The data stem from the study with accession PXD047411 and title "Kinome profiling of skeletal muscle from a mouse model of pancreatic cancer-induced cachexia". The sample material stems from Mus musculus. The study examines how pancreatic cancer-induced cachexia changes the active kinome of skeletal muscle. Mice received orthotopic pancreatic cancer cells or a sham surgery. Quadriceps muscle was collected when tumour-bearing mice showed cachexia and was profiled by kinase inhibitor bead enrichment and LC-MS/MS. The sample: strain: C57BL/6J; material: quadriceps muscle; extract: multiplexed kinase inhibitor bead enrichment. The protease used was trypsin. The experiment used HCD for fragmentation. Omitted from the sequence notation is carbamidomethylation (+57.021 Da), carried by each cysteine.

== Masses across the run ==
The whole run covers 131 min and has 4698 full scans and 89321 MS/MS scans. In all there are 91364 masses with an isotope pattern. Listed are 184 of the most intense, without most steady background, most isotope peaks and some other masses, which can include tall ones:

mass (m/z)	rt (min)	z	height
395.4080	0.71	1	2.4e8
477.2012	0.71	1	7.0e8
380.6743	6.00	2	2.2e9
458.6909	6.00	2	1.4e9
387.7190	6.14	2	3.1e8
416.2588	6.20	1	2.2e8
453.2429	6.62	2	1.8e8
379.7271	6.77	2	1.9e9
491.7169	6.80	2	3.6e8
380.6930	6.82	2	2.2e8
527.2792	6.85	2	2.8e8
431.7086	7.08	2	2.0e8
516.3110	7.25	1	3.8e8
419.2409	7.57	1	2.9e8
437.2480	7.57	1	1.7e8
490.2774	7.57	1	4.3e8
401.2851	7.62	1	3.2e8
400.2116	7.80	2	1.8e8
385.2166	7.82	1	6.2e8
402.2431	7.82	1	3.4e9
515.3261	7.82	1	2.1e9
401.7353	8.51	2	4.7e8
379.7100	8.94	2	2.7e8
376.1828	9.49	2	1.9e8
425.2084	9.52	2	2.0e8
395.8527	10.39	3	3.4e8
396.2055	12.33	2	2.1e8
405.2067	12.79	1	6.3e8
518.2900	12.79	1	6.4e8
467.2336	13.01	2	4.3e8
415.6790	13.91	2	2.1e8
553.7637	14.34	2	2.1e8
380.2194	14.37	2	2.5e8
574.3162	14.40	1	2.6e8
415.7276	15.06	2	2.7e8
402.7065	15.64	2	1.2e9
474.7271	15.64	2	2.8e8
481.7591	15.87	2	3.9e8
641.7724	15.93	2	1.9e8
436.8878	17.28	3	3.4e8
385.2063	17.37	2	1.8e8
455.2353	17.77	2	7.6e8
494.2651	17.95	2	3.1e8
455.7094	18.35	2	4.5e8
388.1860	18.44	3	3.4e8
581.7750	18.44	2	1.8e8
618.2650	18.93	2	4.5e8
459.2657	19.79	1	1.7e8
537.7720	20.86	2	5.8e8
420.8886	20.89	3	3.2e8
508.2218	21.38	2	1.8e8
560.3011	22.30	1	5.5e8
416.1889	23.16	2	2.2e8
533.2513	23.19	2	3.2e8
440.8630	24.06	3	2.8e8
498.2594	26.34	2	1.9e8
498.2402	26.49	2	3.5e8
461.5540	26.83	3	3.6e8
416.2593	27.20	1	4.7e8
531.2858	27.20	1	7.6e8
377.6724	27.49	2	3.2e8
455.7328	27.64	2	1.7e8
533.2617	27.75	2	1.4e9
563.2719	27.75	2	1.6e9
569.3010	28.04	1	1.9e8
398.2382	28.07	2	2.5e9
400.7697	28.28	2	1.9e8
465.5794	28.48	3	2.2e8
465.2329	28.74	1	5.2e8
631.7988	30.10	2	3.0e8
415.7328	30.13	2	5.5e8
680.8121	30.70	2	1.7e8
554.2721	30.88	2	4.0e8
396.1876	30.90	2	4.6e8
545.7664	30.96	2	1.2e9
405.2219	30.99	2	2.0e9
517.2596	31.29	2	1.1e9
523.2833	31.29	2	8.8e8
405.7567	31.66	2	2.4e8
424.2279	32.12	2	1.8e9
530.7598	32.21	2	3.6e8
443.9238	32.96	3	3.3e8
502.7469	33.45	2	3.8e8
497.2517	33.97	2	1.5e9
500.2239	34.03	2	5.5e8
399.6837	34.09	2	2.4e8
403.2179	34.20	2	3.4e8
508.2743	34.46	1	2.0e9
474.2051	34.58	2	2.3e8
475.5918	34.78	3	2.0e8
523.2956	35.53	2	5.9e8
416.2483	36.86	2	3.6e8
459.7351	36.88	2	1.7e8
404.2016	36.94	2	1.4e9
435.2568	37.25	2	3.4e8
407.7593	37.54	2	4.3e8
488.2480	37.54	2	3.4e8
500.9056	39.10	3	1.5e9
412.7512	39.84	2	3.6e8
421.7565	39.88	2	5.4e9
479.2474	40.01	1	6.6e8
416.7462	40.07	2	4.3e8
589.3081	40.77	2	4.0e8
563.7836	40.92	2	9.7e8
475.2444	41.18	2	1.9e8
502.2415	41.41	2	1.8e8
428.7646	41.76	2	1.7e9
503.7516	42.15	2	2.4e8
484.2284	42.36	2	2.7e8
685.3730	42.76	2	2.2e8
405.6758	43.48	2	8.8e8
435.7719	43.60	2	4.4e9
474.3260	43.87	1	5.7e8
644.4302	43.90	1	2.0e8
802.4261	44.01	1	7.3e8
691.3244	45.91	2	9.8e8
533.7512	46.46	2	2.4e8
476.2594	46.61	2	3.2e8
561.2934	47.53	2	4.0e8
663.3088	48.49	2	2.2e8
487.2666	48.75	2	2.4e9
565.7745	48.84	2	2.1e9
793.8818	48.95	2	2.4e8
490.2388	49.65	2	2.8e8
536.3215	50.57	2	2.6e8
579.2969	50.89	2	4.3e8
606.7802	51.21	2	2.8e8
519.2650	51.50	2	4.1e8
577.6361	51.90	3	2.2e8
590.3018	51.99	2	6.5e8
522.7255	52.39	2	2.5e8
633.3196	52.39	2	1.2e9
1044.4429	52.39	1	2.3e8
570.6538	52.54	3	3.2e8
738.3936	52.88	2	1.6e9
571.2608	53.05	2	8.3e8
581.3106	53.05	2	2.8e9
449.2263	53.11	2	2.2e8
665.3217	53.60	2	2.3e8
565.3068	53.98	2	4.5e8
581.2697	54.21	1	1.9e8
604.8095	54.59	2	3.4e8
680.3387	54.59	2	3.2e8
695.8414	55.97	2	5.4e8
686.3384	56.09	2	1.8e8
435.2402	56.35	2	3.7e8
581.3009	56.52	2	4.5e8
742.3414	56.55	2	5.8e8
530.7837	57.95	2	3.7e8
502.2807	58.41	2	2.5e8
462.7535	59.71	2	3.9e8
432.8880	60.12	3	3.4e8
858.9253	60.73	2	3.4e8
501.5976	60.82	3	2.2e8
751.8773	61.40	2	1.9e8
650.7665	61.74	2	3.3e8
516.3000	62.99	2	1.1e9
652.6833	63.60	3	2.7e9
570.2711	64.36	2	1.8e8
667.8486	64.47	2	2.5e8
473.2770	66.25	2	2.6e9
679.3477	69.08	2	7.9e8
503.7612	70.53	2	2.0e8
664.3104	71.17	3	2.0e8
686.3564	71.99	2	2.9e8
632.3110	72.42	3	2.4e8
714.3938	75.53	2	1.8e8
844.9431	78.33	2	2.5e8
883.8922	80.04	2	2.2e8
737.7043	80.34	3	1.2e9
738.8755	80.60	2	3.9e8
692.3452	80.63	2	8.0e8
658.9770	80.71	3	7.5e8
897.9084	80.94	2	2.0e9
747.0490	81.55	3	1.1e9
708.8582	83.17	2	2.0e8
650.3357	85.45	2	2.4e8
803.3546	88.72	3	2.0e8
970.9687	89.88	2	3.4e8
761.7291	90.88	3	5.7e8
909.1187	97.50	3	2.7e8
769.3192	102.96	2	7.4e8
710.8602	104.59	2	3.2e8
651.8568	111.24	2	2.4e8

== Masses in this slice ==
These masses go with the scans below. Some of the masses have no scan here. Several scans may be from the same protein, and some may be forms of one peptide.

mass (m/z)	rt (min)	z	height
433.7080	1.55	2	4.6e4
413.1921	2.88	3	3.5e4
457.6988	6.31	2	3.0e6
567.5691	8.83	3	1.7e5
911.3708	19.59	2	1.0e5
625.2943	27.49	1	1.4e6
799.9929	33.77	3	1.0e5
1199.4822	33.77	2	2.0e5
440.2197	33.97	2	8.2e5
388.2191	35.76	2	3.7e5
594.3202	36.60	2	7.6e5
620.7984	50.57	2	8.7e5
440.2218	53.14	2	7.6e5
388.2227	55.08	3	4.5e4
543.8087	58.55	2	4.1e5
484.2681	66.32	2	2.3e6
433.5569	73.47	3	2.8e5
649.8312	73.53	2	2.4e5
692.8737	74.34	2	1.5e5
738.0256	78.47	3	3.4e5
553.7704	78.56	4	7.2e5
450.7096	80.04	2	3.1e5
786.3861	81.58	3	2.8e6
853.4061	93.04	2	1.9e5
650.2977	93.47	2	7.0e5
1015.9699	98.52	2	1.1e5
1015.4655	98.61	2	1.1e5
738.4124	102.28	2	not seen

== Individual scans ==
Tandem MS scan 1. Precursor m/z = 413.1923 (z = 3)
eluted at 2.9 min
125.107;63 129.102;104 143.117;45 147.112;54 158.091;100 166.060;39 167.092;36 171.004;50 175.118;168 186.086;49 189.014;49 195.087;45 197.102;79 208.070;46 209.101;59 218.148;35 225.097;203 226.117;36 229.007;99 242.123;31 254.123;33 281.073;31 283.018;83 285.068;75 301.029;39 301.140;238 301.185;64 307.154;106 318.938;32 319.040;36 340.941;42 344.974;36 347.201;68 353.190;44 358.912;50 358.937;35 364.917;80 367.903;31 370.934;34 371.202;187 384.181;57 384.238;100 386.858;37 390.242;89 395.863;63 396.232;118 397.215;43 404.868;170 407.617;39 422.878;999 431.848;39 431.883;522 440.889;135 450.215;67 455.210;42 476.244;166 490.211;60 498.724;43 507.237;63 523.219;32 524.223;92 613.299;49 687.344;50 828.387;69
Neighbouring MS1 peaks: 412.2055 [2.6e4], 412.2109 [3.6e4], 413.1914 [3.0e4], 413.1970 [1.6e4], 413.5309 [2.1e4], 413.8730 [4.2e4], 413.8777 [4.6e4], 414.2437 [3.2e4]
Sequence: SHNAGGTHEATR (confidence 99%)
Source protein: Cartilage intermediate layer protein 2 (Cilp2, D3Z7H8)
Marked peaks:
ion	m/z
b(2)+	225.097
y(1)+	175.118
y(4)+	476.244
y(5)++	307.154
y(1)-NH3+	158.091
b(6)+	524.223
a(2)+	197.102
y(8)+	828.387
y(3)+	347.201
y(9)++	450.215
y(10)++	507.237
y(11)+++	384.181
int AGG	186.086
y(5)+	613.299
y(10)-NH3++	498.724
b(11)-H2O++	523.219

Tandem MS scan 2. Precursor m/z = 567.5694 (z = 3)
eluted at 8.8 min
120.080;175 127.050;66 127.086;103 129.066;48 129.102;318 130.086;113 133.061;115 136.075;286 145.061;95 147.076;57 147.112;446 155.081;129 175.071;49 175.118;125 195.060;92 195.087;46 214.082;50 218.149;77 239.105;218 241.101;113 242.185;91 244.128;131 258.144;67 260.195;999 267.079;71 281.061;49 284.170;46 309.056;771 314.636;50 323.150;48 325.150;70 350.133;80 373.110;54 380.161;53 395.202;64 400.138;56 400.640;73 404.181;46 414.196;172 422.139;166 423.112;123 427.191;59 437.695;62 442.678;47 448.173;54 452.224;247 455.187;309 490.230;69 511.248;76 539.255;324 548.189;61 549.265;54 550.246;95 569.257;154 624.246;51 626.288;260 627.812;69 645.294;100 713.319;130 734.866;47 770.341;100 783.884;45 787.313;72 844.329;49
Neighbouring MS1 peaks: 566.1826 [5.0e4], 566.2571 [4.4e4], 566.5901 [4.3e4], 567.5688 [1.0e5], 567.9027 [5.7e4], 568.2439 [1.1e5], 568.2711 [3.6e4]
Sequence: GGGGGGHGSYGSGSSSGGYR (confidence 99%)
Source protein: Keratin, type II cytoskeletal 1 (KRT1, P04264, Homo sapiens) (or a close relative), a common contaminant
Marked peaks:
ion	m/z
y(5)+	539.255
immonium Y	136.075
y(6)+	626.288
y(4)+	452.224
y(7)+	713.319
y(1)+	175.118
y(8)+	770.341
b(10)+	787.313
y(3)+	395.202
b(9)+	624.246
b(11)+	844.329

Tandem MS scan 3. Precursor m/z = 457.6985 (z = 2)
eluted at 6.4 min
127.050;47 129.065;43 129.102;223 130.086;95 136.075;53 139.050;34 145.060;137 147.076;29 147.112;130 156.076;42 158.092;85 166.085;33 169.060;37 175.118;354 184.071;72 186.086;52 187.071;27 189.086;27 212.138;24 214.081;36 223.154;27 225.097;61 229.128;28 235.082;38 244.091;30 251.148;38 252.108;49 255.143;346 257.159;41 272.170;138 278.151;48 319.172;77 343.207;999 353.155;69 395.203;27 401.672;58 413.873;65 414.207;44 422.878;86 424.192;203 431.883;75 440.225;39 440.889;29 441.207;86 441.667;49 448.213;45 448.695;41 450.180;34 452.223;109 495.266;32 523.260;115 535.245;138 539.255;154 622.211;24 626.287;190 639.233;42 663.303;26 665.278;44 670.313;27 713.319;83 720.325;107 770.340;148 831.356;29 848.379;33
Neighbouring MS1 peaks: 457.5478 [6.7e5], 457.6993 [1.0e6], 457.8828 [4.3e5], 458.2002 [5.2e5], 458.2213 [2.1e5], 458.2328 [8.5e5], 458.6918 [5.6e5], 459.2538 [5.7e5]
Relative to scan 2, the neutral mass is about 786.30 Da lighter. Recurring here: that scan's y(1)+, y(3)+, y(4)+, y(5)+, y(6)+, y(7)+ and y(8)+.
Sequence: GSGSSSGGYR (confidence 99%)
Source protein: Keratin, type II cytoskeletal 1 (KRT1, P04264, Homo sapiens) (or a close relative), a common contaminant
Marked peaks:
ion	m/z
y(1)+	175.118
y(6)+	626.287
y(5)+	539.255
y(8)+	770.340
b(2)+	145.060
y(4)+	452.223
y(1)-NH3+	158.092
y(7)+	713.319
b(3)-H2O+	184.071
immonium Y	136.075
b(2)-H2O+	127.050
parent-H2O++	448.695
y(3)+	395.203

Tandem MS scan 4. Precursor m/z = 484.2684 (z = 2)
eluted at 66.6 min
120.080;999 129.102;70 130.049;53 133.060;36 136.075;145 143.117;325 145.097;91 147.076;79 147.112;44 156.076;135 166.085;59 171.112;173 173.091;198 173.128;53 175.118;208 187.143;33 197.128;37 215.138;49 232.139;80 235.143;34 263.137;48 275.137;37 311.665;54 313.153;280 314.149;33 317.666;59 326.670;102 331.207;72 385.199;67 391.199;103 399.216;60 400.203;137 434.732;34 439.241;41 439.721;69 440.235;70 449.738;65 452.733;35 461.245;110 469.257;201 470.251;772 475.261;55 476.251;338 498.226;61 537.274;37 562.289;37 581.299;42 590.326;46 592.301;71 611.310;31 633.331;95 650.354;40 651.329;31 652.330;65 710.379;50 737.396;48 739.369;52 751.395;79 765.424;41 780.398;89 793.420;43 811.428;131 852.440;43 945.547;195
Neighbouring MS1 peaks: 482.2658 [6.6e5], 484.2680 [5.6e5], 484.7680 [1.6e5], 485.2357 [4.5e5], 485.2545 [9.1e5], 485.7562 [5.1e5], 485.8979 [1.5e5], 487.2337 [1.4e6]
Sequence: unidentified

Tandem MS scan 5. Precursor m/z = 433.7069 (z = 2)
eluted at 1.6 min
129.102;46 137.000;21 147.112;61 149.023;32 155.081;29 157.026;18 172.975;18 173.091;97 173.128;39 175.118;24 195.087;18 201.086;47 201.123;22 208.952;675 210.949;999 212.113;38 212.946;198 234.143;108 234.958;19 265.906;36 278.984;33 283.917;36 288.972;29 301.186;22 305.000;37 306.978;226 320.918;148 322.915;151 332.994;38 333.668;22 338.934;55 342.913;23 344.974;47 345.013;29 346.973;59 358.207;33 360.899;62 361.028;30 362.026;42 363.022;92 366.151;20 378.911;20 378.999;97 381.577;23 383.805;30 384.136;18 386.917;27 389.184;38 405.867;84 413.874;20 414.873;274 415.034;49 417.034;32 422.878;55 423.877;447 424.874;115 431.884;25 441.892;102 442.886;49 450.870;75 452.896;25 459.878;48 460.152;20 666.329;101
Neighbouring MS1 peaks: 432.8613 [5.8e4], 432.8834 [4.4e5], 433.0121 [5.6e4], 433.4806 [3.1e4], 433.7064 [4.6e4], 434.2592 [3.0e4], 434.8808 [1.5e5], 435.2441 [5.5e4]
Sequence: AEGGGHGPGK (confidence 90%)
Source protein: 5'-AMP-activated protein kinase subunit beta-2 (Prkab2, Q6PAM0)
Marked peaks:
ion	m/z
y(8)+	666.329
a(2)+	173.091
y(1)+	147.112
b(2)+	201.086
y(1)-H2O+	129.102
y(9)-H2O++	389.184
y(4)+	358.207
y(3)+	301.186
y(8)++	333.668

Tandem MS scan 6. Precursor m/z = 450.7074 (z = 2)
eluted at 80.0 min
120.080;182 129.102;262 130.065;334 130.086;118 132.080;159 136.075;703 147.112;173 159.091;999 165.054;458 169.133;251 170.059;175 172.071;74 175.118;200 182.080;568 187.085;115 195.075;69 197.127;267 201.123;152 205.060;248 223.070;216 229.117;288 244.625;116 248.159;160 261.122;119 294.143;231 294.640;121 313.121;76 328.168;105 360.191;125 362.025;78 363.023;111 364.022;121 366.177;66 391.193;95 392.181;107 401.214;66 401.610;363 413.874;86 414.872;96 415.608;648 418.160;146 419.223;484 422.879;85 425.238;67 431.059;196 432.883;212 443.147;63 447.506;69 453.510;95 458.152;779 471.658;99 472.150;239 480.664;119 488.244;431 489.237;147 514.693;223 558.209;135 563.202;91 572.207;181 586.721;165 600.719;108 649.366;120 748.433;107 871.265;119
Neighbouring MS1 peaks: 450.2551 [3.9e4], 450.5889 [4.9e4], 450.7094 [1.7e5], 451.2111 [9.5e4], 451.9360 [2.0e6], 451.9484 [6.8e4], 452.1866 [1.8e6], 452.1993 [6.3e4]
Sequence: VEYPVMY (confidence 80%); something unlisted (confidence 20%)
Source protein: Glutathione S-transferase 3, mitochondrial (Mgst3, Q9CPU4), if the peptide is right
Marked peaks:
ion	m/z
immonium Y	136.075
y(1)+	182.080
b(2)+	229.117
a(2)+	201.123
b(4)+	489.237
b(3)+	392.181
y(2)+	313.121

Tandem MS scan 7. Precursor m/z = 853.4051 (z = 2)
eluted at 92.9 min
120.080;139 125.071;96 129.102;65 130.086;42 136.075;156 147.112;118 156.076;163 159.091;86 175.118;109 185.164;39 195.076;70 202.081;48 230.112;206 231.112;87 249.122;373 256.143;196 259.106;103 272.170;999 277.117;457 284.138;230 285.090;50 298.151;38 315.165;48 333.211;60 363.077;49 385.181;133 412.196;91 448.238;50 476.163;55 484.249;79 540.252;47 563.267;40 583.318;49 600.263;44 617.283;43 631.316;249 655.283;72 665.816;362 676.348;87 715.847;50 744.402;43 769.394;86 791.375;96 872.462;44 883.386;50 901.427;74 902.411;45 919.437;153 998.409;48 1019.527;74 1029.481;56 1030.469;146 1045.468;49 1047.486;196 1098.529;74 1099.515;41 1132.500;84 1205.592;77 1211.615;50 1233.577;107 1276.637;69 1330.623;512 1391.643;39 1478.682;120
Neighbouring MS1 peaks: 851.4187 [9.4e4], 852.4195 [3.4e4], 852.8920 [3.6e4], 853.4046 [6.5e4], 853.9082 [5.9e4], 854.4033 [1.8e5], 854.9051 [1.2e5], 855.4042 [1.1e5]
Sequence: EFVPWQQDLDDSVK (confidence 99%)
Source protein: 5'-AMP-activated protein kinase subunit beta-2 (Prkab2, Q6PAM0)
Marked peaks:
ion	m/z
y(11)+	1330.623
b(2)+	277.117
a(2)+	249.122
y(11)++	665.816
int PW	284.138
int PW-CO	256.143
y(9)+	1047.486
y(8)+	919.437
b(8)+	1030.469
immonium F	120.080
y(1)+	147.112
y(10)+	1233.577
b(2)-H2O+	259.106
y(7)+	791.375
int PWQ	412.196
y(6)+	676.348
immonium W	159.091
y(8)-H2O+	901.427
int PWQQD	655.283
y(1)-H2O+	129.102
y(3)+	333.211
y(9)-H2O+	1029.481
y(4)+	448.238
int PWQQ	540.252
y(8)-NH3+	902.411
y(10)++	617.283
y(1)-NH3+	130.086
y(5)+	563.267

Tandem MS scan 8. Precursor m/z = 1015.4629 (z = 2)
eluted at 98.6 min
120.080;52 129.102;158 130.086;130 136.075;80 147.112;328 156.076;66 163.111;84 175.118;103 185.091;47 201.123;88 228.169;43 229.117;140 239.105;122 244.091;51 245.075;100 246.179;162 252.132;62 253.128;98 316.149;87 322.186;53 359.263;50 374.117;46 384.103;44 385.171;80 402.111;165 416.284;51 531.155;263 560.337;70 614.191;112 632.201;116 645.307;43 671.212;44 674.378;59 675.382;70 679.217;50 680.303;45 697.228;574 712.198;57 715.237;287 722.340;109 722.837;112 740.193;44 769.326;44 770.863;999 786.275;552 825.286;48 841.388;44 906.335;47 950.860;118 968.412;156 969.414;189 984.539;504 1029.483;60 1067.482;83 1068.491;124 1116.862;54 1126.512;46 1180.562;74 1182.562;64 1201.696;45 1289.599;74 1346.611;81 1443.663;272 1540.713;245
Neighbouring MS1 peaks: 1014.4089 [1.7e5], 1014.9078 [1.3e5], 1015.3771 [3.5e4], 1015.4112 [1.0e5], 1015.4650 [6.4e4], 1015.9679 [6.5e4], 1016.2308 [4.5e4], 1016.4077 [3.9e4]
Sequence: DLSSSPPGPYGQEMYVFR (confidence 99%)
Source protein: 5'-AMP-activated protein kinase subunit beta-2 (Prkab2, Q6PAM0)
Marked peaks:
ion	m/z
y(13)++	770.863
y(12)+	1443.663
y(13)+	1540.713
b(2)+	229.117
y(12)++ isotope	722.837
y(12)++	722.340
y(1)+	175.118
a(2)+	201.123
b(3)+	316.149
y(11)+	1346.611
b(4)-H2O+	385.171
immonium Y	136.075
y(10)+	1289.599
int PPG	252.132
y(8)+	1029.483
y(2)+	322.186
immonium F	120.080
y(10)++	645.307

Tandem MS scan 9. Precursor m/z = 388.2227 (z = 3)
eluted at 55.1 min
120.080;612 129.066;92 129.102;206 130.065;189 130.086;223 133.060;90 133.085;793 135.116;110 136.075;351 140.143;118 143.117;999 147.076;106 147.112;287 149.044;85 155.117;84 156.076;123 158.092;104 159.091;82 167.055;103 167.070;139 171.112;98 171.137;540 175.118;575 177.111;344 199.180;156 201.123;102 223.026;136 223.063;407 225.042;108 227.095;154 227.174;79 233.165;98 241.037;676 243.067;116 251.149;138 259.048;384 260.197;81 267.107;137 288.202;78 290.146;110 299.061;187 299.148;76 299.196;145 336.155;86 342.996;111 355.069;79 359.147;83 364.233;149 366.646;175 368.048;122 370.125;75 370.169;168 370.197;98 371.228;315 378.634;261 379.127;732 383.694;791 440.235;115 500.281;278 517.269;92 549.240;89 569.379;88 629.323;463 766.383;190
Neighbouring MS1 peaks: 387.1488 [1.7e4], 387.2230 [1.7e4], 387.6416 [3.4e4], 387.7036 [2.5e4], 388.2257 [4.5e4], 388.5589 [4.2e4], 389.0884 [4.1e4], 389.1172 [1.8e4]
Sequence: GLLLHELPDR (confidence 99%)
Source protein: Fat storage-inducing transmembrane protein 1 (Fitm1, Q91V79)
Marked peaks:
ion	m/z
a(2)+	143.117
y(6)++	383.694
y(1)+	175.118
y(5)+	629.323
y(4)+	500.281
y(6)+	766.383
y(3)-NH3+	370.169
int LLH	364.233
y(7)++	440.235
y(2)+	290.146
y(1)-NH3+	158.092
b(2)+	171.112

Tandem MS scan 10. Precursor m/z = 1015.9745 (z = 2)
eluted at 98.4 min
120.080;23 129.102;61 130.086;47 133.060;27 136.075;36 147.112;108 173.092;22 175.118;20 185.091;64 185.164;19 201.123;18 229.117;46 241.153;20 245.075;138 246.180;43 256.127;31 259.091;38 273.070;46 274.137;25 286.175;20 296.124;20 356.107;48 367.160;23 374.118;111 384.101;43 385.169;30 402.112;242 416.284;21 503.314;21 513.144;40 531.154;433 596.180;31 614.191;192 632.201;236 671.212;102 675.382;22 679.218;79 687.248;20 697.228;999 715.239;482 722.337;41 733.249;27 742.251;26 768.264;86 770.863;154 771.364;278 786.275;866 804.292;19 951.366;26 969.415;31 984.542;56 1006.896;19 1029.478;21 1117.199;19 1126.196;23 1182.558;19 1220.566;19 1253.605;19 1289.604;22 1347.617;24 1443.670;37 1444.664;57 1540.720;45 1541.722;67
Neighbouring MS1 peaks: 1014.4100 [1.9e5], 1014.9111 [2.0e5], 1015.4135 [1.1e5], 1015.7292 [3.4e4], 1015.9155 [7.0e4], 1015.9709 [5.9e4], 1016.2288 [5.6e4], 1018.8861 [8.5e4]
Sequence: DLSSSPPGPYGQEMYVFR selected as M+1 (confidence 70%); something unlisted (confidence 30%)
Source protein: 5'-AMP-activated protein kinase subunit beta-2 (Prkab2, Q6PAM0), if the peptide is right
Marked peaks:
ion	m/z
y(13)++ isotope	771.364
y(13)++	770.863
y(13)+ isotope	1541.722
y(12)+ isotope	1444.664
b(2)+	229.117
y(13)+	1540.720
y(12)++	722.337
y(12)+	1443.670
immonium Y	136.075
b(4)-H2O+	385.169
immonium F	120.080
y(10)+	1289.604
y(8)+	1029.478
y(1)+	175.118
a(2)+	201.123

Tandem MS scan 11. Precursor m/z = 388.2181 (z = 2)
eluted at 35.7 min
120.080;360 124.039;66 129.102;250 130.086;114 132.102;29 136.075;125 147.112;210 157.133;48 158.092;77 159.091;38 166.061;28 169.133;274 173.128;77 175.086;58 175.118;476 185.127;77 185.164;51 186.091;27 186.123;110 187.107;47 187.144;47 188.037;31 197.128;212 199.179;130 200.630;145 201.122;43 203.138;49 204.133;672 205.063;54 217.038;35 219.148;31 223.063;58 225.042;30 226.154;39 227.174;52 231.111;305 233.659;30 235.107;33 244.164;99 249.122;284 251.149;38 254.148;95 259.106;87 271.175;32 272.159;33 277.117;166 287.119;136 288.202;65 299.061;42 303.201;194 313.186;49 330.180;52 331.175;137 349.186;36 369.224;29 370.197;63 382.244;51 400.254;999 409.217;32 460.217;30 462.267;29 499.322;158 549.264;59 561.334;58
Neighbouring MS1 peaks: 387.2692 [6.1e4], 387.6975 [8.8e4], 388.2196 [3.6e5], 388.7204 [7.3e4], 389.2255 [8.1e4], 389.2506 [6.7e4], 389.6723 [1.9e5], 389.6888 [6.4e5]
Sequence: EFVPVGK (confidence 90%)
Source protein: Starch-binding domain-containing protein 1 (Stbd1, Q8C7E7)
Marked peaks:
ion	m/z
y(4)+	400.254
y(2)+	204.133
immonium F	120.080
a(2)+	249.122
int VP-CO	169.133
y(1)-H2O+	129.102
int VP	197.128
y(1)+	147.112
y(3)+	303.201
b(2)+	277.117
y(5)+	499.322
y(4)++	200.630
y(1)-NH3+	130.086
y(2)-H2O+	186.123
int PVG	254.148
b(2)-H2O+	259.106
y(4)-H2O+	382.244
y(2)-NH3+	187.107

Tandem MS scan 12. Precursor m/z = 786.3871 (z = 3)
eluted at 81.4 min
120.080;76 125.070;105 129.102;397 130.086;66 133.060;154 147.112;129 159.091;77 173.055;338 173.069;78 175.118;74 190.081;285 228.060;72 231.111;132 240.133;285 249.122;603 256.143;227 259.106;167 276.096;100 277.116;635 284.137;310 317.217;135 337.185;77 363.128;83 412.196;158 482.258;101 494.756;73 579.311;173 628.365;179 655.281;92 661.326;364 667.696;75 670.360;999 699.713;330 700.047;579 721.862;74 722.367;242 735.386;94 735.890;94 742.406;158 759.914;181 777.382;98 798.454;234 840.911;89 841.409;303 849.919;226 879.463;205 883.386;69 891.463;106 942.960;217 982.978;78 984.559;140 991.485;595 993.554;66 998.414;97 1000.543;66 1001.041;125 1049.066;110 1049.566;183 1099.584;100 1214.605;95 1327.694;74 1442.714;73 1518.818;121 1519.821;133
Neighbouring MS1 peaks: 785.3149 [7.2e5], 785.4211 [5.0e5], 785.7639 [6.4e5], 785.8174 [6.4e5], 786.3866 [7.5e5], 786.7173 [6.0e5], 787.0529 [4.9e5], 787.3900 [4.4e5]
Compared with scan 7, this peptide measures about 651.34 Da heavier. The peaks in common include that scan's b(2)+. Shifted by that mass: that scan's y(1)+ to 798.454 (y(7)+ here), y(3)+ to 984.559 (y(9)+ here), y(4)+ to 1099.584 (y(10)+ here), y(5)+ to 1214.605 (y(11)+ here), y(6)+ to 1327.694 (y(12)+ here).
Sequence: EFVPWQQDLDDSVKPAQQAR (confidence 99%)
Source protein: 5'-AMP-activated protein kinase subunit beta-2 (Prkab2, Q6PAM0)
Marked peaks:
ion	m/z
y(6)+	670.360
b(2)+	277.116
a(2)+	249.122
y(17)++	991.485
y(17)+++	661.326
int PW	284.137
y(15)-NH3++	841.409
y(7)+	798.454
int PW-CO	256.143
y(15)++	849.919
y(16)++	942.960
b(2)-H2O+	259.106
int PWQ	412.196
y(9)+	984.559
y(10)+	1099.584
y(14)-NH3++	777.382
y(11)+	1214.605
int PWQQD	655.281
y(15)-H2O++	840.911
y(17)-NH3++	982.978
immonium W	159.091
immonium F	120.080
y(13)++	721.862
y(12)+	1327.694
y(1)+	175.118
y(13)+	1442.714

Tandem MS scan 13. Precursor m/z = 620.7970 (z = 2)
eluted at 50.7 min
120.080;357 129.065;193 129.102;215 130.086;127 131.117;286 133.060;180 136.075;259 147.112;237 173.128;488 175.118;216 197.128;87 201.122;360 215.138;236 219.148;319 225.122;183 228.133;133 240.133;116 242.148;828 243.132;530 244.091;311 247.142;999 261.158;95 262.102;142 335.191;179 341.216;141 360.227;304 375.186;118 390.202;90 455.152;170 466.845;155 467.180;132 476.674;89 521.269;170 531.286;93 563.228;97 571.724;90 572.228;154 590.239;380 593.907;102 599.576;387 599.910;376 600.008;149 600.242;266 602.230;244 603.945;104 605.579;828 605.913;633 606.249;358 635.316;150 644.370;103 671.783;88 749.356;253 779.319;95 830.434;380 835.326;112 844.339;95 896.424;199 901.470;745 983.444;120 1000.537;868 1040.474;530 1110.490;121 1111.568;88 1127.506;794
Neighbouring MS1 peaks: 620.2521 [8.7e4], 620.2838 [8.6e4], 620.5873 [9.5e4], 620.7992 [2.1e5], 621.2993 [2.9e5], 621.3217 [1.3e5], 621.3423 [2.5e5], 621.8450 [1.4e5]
Sequence: ISGSFNNWSTK (confidence 99%)
Source protein: 5'-AMP-activated protein kinase subunit beta-2 (Prkab2, Q6PAM0)
Marked peaks:
ion	m/z
y(10)+	1127.506
y(9)+	1040.474
a(2)+	173.128
b(2)+	201.122
immonium F	120.080
y(6)+	749.356
y(1)+	147.112
y(1)-H2O+	129.102
y(7)+	896.424
y(3)+	335.191
y(4)+	521.269
y(5)+	635.316
y(1)-NH3+	130.086
y(10)-NH3+	1110.490
b(3)-H2O+	240.133

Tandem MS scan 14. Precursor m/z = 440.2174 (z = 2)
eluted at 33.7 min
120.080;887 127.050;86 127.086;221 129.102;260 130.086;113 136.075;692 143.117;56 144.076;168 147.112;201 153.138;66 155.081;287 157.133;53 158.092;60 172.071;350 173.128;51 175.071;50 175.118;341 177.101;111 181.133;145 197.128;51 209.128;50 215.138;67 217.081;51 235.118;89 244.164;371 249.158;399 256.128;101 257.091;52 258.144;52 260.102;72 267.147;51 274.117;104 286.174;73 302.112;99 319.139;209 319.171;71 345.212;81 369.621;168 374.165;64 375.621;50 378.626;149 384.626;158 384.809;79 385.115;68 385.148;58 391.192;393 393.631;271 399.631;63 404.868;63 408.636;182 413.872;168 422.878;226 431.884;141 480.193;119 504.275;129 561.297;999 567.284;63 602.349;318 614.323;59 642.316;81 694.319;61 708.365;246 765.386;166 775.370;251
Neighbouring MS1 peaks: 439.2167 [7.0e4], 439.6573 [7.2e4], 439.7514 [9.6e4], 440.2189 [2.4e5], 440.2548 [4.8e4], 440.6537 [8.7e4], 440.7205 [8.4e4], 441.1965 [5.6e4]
Sequence: NGFGISER (confidence 99%)
Source protein: Junctophilin-1 (Jph1, Q9ET80)
Marked peaks:
ion	m/z
y(5)+	561.297
immonium F	120.080
y(3)+	391.192
b(2)+	172.071
y(1)+	175.118
y(6)+	708.365
b(3)+	319.139
a(2)+	144.076
y(7)+	765.386
y(4)+	504.275
b(3)-NH3+	302.112
y(3)-NH3+	374.165
y(1)-NH3+	158.092
int GIS	258.144

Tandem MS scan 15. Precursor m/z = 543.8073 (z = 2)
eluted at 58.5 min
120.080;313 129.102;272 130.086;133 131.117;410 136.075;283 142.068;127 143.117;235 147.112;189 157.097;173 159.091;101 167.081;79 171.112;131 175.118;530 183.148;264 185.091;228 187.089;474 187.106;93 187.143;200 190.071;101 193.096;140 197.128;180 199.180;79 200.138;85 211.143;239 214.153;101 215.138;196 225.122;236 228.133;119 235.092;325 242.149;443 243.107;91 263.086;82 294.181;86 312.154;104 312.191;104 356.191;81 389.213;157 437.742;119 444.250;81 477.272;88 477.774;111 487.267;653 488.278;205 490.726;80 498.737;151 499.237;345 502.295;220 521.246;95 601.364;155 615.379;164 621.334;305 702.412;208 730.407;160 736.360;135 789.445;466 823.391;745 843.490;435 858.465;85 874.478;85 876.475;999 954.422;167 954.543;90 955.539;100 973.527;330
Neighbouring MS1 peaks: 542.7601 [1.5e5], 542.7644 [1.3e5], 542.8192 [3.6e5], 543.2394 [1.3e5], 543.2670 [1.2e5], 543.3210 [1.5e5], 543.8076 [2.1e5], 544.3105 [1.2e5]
Sequence: LPSSSLLVDR (confidence 99%)
Source protein: Starch-binding domain-containing protein 1 (Stbd1, Q8C7E7)
Marked peaks:
ion	m/z
y(8)+	876.475
y(9)++	487.267
y(1)+	175.118
y(7)+	789.445
y(9)+	973.527
a(2)+	183.148
b(2)+	211.143
y(4)+	502.295
y(6)+	702.412
y(5)+	615.379
y(3)+	389.213
y(8)-H2O+	858.465

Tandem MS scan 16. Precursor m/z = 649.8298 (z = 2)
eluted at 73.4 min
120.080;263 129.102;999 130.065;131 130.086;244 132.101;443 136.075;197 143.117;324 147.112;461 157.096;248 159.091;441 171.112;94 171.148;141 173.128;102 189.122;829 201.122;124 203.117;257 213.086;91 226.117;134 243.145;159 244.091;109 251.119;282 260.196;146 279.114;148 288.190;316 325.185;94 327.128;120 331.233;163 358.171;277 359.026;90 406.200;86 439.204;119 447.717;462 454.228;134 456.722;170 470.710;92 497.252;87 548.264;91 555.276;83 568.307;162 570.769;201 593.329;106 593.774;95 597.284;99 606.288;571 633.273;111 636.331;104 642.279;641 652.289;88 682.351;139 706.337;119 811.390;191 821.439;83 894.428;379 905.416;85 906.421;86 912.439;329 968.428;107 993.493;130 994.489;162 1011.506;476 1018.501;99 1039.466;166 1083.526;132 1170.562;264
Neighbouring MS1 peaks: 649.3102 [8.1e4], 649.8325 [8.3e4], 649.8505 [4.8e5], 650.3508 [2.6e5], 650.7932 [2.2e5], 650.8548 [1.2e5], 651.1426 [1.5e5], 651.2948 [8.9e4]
Sequence: KSDFEVFDALK (confidence 99%)
Source protein: 5'-AMP-activated protein kinase subunit beta-2 (Prkab2, Q6PAM0)
Marked peaks:
ion	m/z
y(1)-H2O+	129.102
y(1)+	147.112
y(10)+	1170.562
immonium F	120.080
y(1)-NH3+	130.086
b(9)+	1039.466
y(3)+	331.233
y(2)+	260.196
y(9)+	1083.526
b(6)+	706.337
b(8)+	968.428
y(5)+	593.329
y(7)+	821.439

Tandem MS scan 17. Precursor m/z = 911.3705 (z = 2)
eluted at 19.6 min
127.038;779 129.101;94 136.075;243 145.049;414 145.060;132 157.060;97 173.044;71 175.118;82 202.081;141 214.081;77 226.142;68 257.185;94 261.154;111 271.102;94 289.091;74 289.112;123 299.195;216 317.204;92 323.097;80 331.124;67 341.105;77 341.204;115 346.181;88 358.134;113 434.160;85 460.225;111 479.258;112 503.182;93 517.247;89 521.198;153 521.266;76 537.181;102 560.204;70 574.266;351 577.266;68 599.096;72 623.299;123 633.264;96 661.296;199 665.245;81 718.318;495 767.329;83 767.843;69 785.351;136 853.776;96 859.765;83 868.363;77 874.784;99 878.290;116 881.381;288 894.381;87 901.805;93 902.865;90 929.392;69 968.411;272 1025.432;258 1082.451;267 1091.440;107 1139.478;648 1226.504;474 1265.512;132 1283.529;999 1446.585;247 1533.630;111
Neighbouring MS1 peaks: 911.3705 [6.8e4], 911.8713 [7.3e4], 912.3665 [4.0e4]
Sequence: SGGSSYGSGGGSYGSGGGGGGGR (confidence 99%)
Source protein: Keratin, type II cytoskeletal 1 (KRT1, P04264, Homo sapiens) (or a close relative), a common contaminant
Marked peaks:
ion	m/z
y(17)+	1283.529
y(15)+	1139.478
y(10)+	718.318
y(16)+	1226.504
y(8)+	574.266
y(11)+	881.381
y(12)+	968.411
y(14)+	1082.451
y(13)+	1025.432
y(18)+	1446.585
immonium Y	136.075
y(9)+	661.296
b(6)-H2O+	521.198
b(3)+	202.081
y(17)-H2O+	1265.512
b(2)+	145.060
b(4)+	289.112
b(5)-H2O+	358.134
y(6)+	460.225
y(19)+	1533.630
y(17)-H2O++	633.264
b(4)-H2O+	271.102
parent-NH3++	902.865
y(7)+	517.247
y(4)+	346.181
y(1)+	175.118
b(8)-H2O+	665.245

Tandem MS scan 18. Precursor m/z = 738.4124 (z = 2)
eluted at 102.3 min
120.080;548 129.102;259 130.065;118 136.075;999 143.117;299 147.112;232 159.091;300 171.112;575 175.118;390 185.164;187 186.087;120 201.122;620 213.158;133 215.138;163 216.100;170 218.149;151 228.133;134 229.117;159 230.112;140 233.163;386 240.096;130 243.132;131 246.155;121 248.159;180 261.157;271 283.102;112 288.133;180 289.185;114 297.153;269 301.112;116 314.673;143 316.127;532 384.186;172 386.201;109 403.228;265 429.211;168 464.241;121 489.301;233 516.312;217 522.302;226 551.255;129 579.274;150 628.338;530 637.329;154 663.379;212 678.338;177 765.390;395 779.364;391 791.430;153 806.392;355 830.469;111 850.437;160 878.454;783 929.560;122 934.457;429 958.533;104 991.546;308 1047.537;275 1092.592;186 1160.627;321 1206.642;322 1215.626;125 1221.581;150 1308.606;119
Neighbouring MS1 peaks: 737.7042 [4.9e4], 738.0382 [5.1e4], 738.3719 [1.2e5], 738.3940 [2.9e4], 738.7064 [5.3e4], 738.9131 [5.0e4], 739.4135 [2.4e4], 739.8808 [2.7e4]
Sequence: VAVNTLLQDYLAR (confidence 99%)
Source protein: Cartilage intermediate layer protein 2 (Cilp2, D3Z7H8)
Marked peaks:
ion	m/z
immonium Y	136.075
y(7)+	878.454
b(2)+	171.112
y(6)+	765.390
y(1)+	175.118
y(10)+	1206.642
y(8)+	991.546
a(2)+	143.117
y(4)+	522.302
y(9)+	1092.592
y(5)+	637.329
y(2)+	246.155
int AVNT	386.201
Probable co-eluting peptide: LGEHNIDVLEGNEQFINAAK, 3+, precursor 737.70. Ions: y(1)+ 147.112, y(2)+ 218.149, y(3)+ 289.185, y(4)+ 403.228, y(5)+ 516.312, b(5)+ 551.255, y(6)+ 663.379, b(7)+ 779.364

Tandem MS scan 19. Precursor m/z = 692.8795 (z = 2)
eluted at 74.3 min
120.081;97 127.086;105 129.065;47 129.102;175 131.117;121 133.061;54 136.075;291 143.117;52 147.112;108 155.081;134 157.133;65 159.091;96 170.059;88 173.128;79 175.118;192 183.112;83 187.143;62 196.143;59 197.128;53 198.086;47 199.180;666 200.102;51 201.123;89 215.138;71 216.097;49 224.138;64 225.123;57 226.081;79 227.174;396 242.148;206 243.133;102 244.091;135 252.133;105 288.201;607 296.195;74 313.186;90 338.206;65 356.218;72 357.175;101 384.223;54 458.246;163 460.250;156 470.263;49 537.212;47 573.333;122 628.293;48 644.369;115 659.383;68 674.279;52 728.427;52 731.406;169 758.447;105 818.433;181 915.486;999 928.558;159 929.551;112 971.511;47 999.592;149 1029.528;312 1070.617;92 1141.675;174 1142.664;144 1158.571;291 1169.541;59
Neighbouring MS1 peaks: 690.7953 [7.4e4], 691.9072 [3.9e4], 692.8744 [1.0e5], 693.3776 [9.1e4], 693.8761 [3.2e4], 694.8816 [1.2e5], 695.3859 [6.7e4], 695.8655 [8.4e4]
Sequence: LLENPSSALGDIR (confidence 90%)
Source protein: Cartilage intermediate layer protein 2 (Cilp2, D3Z7H8)
Marked peaks:
ion	m/z
y(9)+	915.486
a(2)+	199.180
y(2)+	288.201
b(2)+	227.174
y(10)+	1029.528
y(11)+	1158.571
int ALG	242.148
y(1)+	175.118
y(8)+	818.433
y(7)+	731.406
y(9)++	458.246
y(4)+	460.250
int EN	244.091
y(5)+	573.333
y(6)+	644.369
int LE	243.133
int LEN	357.175
int EN-H2O	226.081
b(3)+	356.218
int LE-CO	215.138
b(3)-H2O+	338.206
int LE-H2O	225.123
int EN-CO	216.097
b(4)+	470.263

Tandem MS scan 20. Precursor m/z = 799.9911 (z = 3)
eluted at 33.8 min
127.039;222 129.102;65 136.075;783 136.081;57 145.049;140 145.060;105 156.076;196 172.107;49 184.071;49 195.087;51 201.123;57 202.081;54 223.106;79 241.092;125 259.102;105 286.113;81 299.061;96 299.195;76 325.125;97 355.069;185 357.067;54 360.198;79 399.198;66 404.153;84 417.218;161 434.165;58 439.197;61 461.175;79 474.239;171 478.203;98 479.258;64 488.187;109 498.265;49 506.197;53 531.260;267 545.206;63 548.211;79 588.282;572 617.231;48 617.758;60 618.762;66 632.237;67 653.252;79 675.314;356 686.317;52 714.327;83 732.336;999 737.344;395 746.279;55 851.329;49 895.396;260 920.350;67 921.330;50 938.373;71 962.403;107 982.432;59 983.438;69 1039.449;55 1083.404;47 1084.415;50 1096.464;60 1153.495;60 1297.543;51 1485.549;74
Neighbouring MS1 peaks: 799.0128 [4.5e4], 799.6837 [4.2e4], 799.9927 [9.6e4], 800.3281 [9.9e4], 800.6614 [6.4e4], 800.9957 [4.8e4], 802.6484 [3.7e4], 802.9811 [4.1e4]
Sequence: GGGGGGYGSGGSSYGSGGGSYGSGGGGGGGR(me) (confidence 85%); something unlisted (confidence 15%)
Source protein: Keratin, type II cytoskeletal 1 (KRT1, P04264, Homo sapiens) (or a close relative), a common contaminant
Marked peaks:
ion	m/z
y(10)+	732.336
immonium Y	136.075
y(8)+	588.282
y(9)+	675.314
y(7)+	531.260
y(11)+	895.396
y(6)+	474.239
y(5)+	417.218
b(7)-H2O+	488.187
int GSGG	259.102
int GS	145.060
a(7)+	478.203
b(6)-H2O+	325.125
y(10)-H2O+	714.327
b(5)+	286.113
y(4)+	360.198
b(20)-H2O+	1485.549
y(12)+ isotope	983.438
b(9)-H2O+	632.237
b(13)-H2O+	920.350
b(8)-H2O+	545.206
y(11)-H2O++	439.197
y(15)+	1153.495
y(14)+	1096.464
y(12)+	982.432
y(13)+	1039.449
b(11)-H2O+	746.279
int GSG	202.081
b(7)+	506.197
y(17)+	1297.543
b(14)-H2O+ isotope	1084.415
y(1)-NH3+	172.107
int GSG-H2O	184.071
b(12)+	851.329
b(14)-H2O+	1083.404

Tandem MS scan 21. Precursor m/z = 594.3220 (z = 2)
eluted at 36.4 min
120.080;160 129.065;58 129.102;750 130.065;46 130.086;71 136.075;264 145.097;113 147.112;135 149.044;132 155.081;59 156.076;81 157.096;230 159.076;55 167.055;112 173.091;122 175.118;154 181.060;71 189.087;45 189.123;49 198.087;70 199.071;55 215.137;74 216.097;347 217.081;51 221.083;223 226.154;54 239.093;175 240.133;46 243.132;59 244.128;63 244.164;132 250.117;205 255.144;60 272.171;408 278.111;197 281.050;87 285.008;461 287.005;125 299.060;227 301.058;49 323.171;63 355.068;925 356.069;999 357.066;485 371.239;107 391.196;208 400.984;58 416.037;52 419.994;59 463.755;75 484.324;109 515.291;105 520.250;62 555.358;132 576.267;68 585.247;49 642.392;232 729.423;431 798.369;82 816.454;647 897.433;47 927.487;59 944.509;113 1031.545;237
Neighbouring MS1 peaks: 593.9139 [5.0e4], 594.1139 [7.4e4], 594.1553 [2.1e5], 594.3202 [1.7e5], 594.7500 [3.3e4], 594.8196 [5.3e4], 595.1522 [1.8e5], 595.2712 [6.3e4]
Sequence: GVSQSSSALVPR (confidence 99%)
Source protein: Junctophilin-1 (Jph1, Q9ET80)
Marked peaks:
ion	m/z
a(2)+	129.102
y(8)+	816.454
y(7)+	729.423
y(2)+	272.171
y(10)+	1031.545
y(6)+	642.392
b(2)+	157.096
y(1)+	175.118
y(5)+	555.358
y(9)+	944.509
y(4)+	484.324
y(3)+	371.239
y(9)-H2O++	463.755
b(3)+	244.128
y(2)-NH3+	255.144
y(9)-NH3+	927.487

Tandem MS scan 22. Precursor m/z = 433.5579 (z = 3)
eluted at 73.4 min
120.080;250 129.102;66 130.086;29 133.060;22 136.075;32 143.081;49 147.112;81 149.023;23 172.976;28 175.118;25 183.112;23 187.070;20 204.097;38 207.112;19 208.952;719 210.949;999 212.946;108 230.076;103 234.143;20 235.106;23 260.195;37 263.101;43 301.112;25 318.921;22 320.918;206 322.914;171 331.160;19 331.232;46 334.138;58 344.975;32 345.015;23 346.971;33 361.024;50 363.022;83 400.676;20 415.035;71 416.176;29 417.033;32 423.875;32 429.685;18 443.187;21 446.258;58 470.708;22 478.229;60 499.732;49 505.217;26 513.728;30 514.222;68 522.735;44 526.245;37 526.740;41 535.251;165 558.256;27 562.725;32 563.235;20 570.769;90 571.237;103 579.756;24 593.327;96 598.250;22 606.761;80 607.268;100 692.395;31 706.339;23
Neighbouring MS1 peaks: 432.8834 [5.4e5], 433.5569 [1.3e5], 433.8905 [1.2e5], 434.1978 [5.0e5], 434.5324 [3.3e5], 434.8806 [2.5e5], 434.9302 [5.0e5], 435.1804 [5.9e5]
Same neutral mass as scan 16, in a different charge state and at about the same time. The peaks in common include scan 16's b(6)+, y(1)+, y(2)+, y(3)+ and y(5)+.
Sequence: KSDFEVFDALK (confidence 99%)
Source protein: 5'-AMP-activated protein kinase subunit beta-2 (Prkab2, Q6PAM0)
Marked peaks:
ion	m/z
immonium F	120.080
b(5)+	607.268
y(5)+	593.327
y(1)+	147.112
y(1)-H2O+	129.102
b(4)+	478.229
y(4)+	446.258
y(3)+	331.232
y(2)+	260.195
y(6)+	692.395
y(1)-NH3+	130.086
b(6)+	706.339
b(3)+	331.160

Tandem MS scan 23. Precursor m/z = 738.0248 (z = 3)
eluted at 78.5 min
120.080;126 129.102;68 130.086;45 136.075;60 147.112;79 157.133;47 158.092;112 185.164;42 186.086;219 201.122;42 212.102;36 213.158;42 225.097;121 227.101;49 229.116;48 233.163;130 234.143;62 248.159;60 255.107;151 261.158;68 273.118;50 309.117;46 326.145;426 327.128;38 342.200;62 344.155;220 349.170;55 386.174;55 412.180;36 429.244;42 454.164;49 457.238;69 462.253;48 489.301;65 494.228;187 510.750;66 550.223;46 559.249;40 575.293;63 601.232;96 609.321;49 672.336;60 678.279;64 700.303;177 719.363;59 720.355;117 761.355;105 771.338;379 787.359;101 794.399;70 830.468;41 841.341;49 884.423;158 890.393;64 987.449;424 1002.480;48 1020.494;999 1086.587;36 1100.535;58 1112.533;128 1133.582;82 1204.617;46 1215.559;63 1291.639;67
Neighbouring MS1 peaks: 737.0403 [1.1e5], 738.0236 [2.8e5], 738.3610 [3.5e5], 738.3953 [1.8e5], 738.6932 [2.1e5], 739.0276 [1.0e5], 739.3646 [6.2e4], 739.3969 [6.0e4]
Sequence: SHNDFVAILDLPEGEHQYK (confidence 99%)
Source protein: 5'-AMP-activated protein kinase subunit beta-2 (Prkab2, Q6PAM0)
Marked peaks:
ion	m/z
y(8)+	987.449
b(7)+	771.338
y(5)-NH3++	344.155
y(8)++	494.228
b(6)+	700.303
b(8)+	884.423
b(10)+	1112.533
immonium F	120.080
b(2)+	225.097
y(6)+	761.355
b(5)+	601.232
y(1)+	147.112
y(1)-H2O+	129.102
y(7)+	890.393
int PEGEHQ	678.279
y(4)+	575.293
y(10)+	1215.559
int ILD	342.200
immonium Y	136.075
y(9)+	1100.535
b(7)++	386.174
b(4)+	454.164
int PEGEH	550.223
y(1)-NH3+	130.086

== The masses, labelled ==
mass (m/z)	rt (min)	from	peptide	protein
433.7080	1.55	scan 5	AEGGGHGPGK	Prkab2
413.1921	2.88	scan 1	SHNAGGTHEATR	Cilp2
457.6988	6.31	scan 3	GSGSSSGGYR	KRT1 of Homo sapiens (or a close relative), a contaminant
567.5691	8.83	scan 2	GGGGGGHGSYGSGSSSGGYR	KRT1 of Homo sapiens (or a close relative), a contaminant
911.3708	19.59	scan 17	SGGSSYGSGGGSYGSGGGGGGGR	KRT1 of Homo sapiens (or a close relative), a contaminant
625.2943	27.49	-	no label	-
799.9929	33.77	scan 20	GGGGGGYGSGGSSYGSGGGSYGSGGGGGGGR(me)	KRT1 of Homo sapiens (or a close relative), a contaminant
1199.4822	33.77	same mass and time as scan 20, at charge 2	GGGGGGYGSGGSSYGSGGGSYGSGGGGGGGR(me)	KRT1 of Homo sapiens (or a close relative), a contaminant
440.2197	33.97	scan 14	NGFGISER	Jph1
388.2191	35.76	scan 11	EFVPVGK	Stbd1
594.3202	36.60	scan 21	GVSQSSSALVPR	Jph1
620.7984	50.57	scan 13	ISGSFNNWSTK	Prkab2
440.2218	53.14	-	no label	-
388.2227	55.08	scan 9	GLLLHELPDR	Fitm1
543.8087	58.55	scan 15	LPSSSLLVDR	Stbd1
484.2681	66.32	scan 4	no label	-
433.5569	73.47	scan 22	KSDFEVFDALK	Prkab2
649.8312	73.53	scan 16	KSDFEVFDALK	Prkab2
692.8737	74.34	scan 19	LLENPSSALGDIR	Cilp2
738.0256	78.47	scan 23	SHNDFVAILDLPEGEHQYK	Prkab2
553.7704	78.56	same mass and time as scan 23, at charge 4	SHNDFVAILDLPEGEHQYK	Prkab2
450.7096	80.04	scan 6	VEYPVMY (uncertain)	Mgst3, if the peptide is right
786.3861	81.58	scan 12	EFVPWQQDLDDSVKPAQQAR	Prkab2
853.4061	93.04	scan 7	EFVPWQQDLDDSVK	Prkab2
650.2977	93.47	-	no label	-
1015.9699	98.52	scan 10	DLSSSPPGPYGQEMYVFR selected as M+1 (uncertain)	Prkab2, if the peptide is right
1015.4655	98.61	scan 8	DLSSSPPGPYGQEMYVFR	Prkab2
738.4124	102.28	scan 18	VAVNTLLQDYLAR	Cilp2

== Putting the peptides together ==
- Scans 1, 18 and 19: 3 peptides of Cartilage intermediate layer protein 2 (Cilp2, D3Z7H8). These scans cover residues 961-972, 1027-1039 and 1123-1135 of its 1162 residues.
- Scans 2, 3, 17 and 20: 4 peptides of Keratin, type II cytoskeletal 1 (KRT1, P04264, Homo sapiens), a common contaminant. These scans cover residues 519-549 and 569-588 of its 644 residues.
- Scans 5, 7, 8, 12, 13, 16, 22 and 23: 7 peptides of 5'-AMP-activated protein kinase subunit beta-2 (Prkab2, Q6PAM0). These scans cover residues 21-30, 57-76, 91-101, 107-125, 156-166 and 179-196 of its 271 residues. Scan 10 may belong here too.
- Scans 11 and 15: 2 peptides of Starch-binding domain-containing protein 1 (Stbd1, Q8C7E7). These scans cover residues 114-120 and 165-174 of its 338 residues.
- Scans 14 and 21: 2 peptides of Junctophilin-1 (Jph1, Q9ET80). These scans cover residues 291-298 and 571-582 of its 660 residues.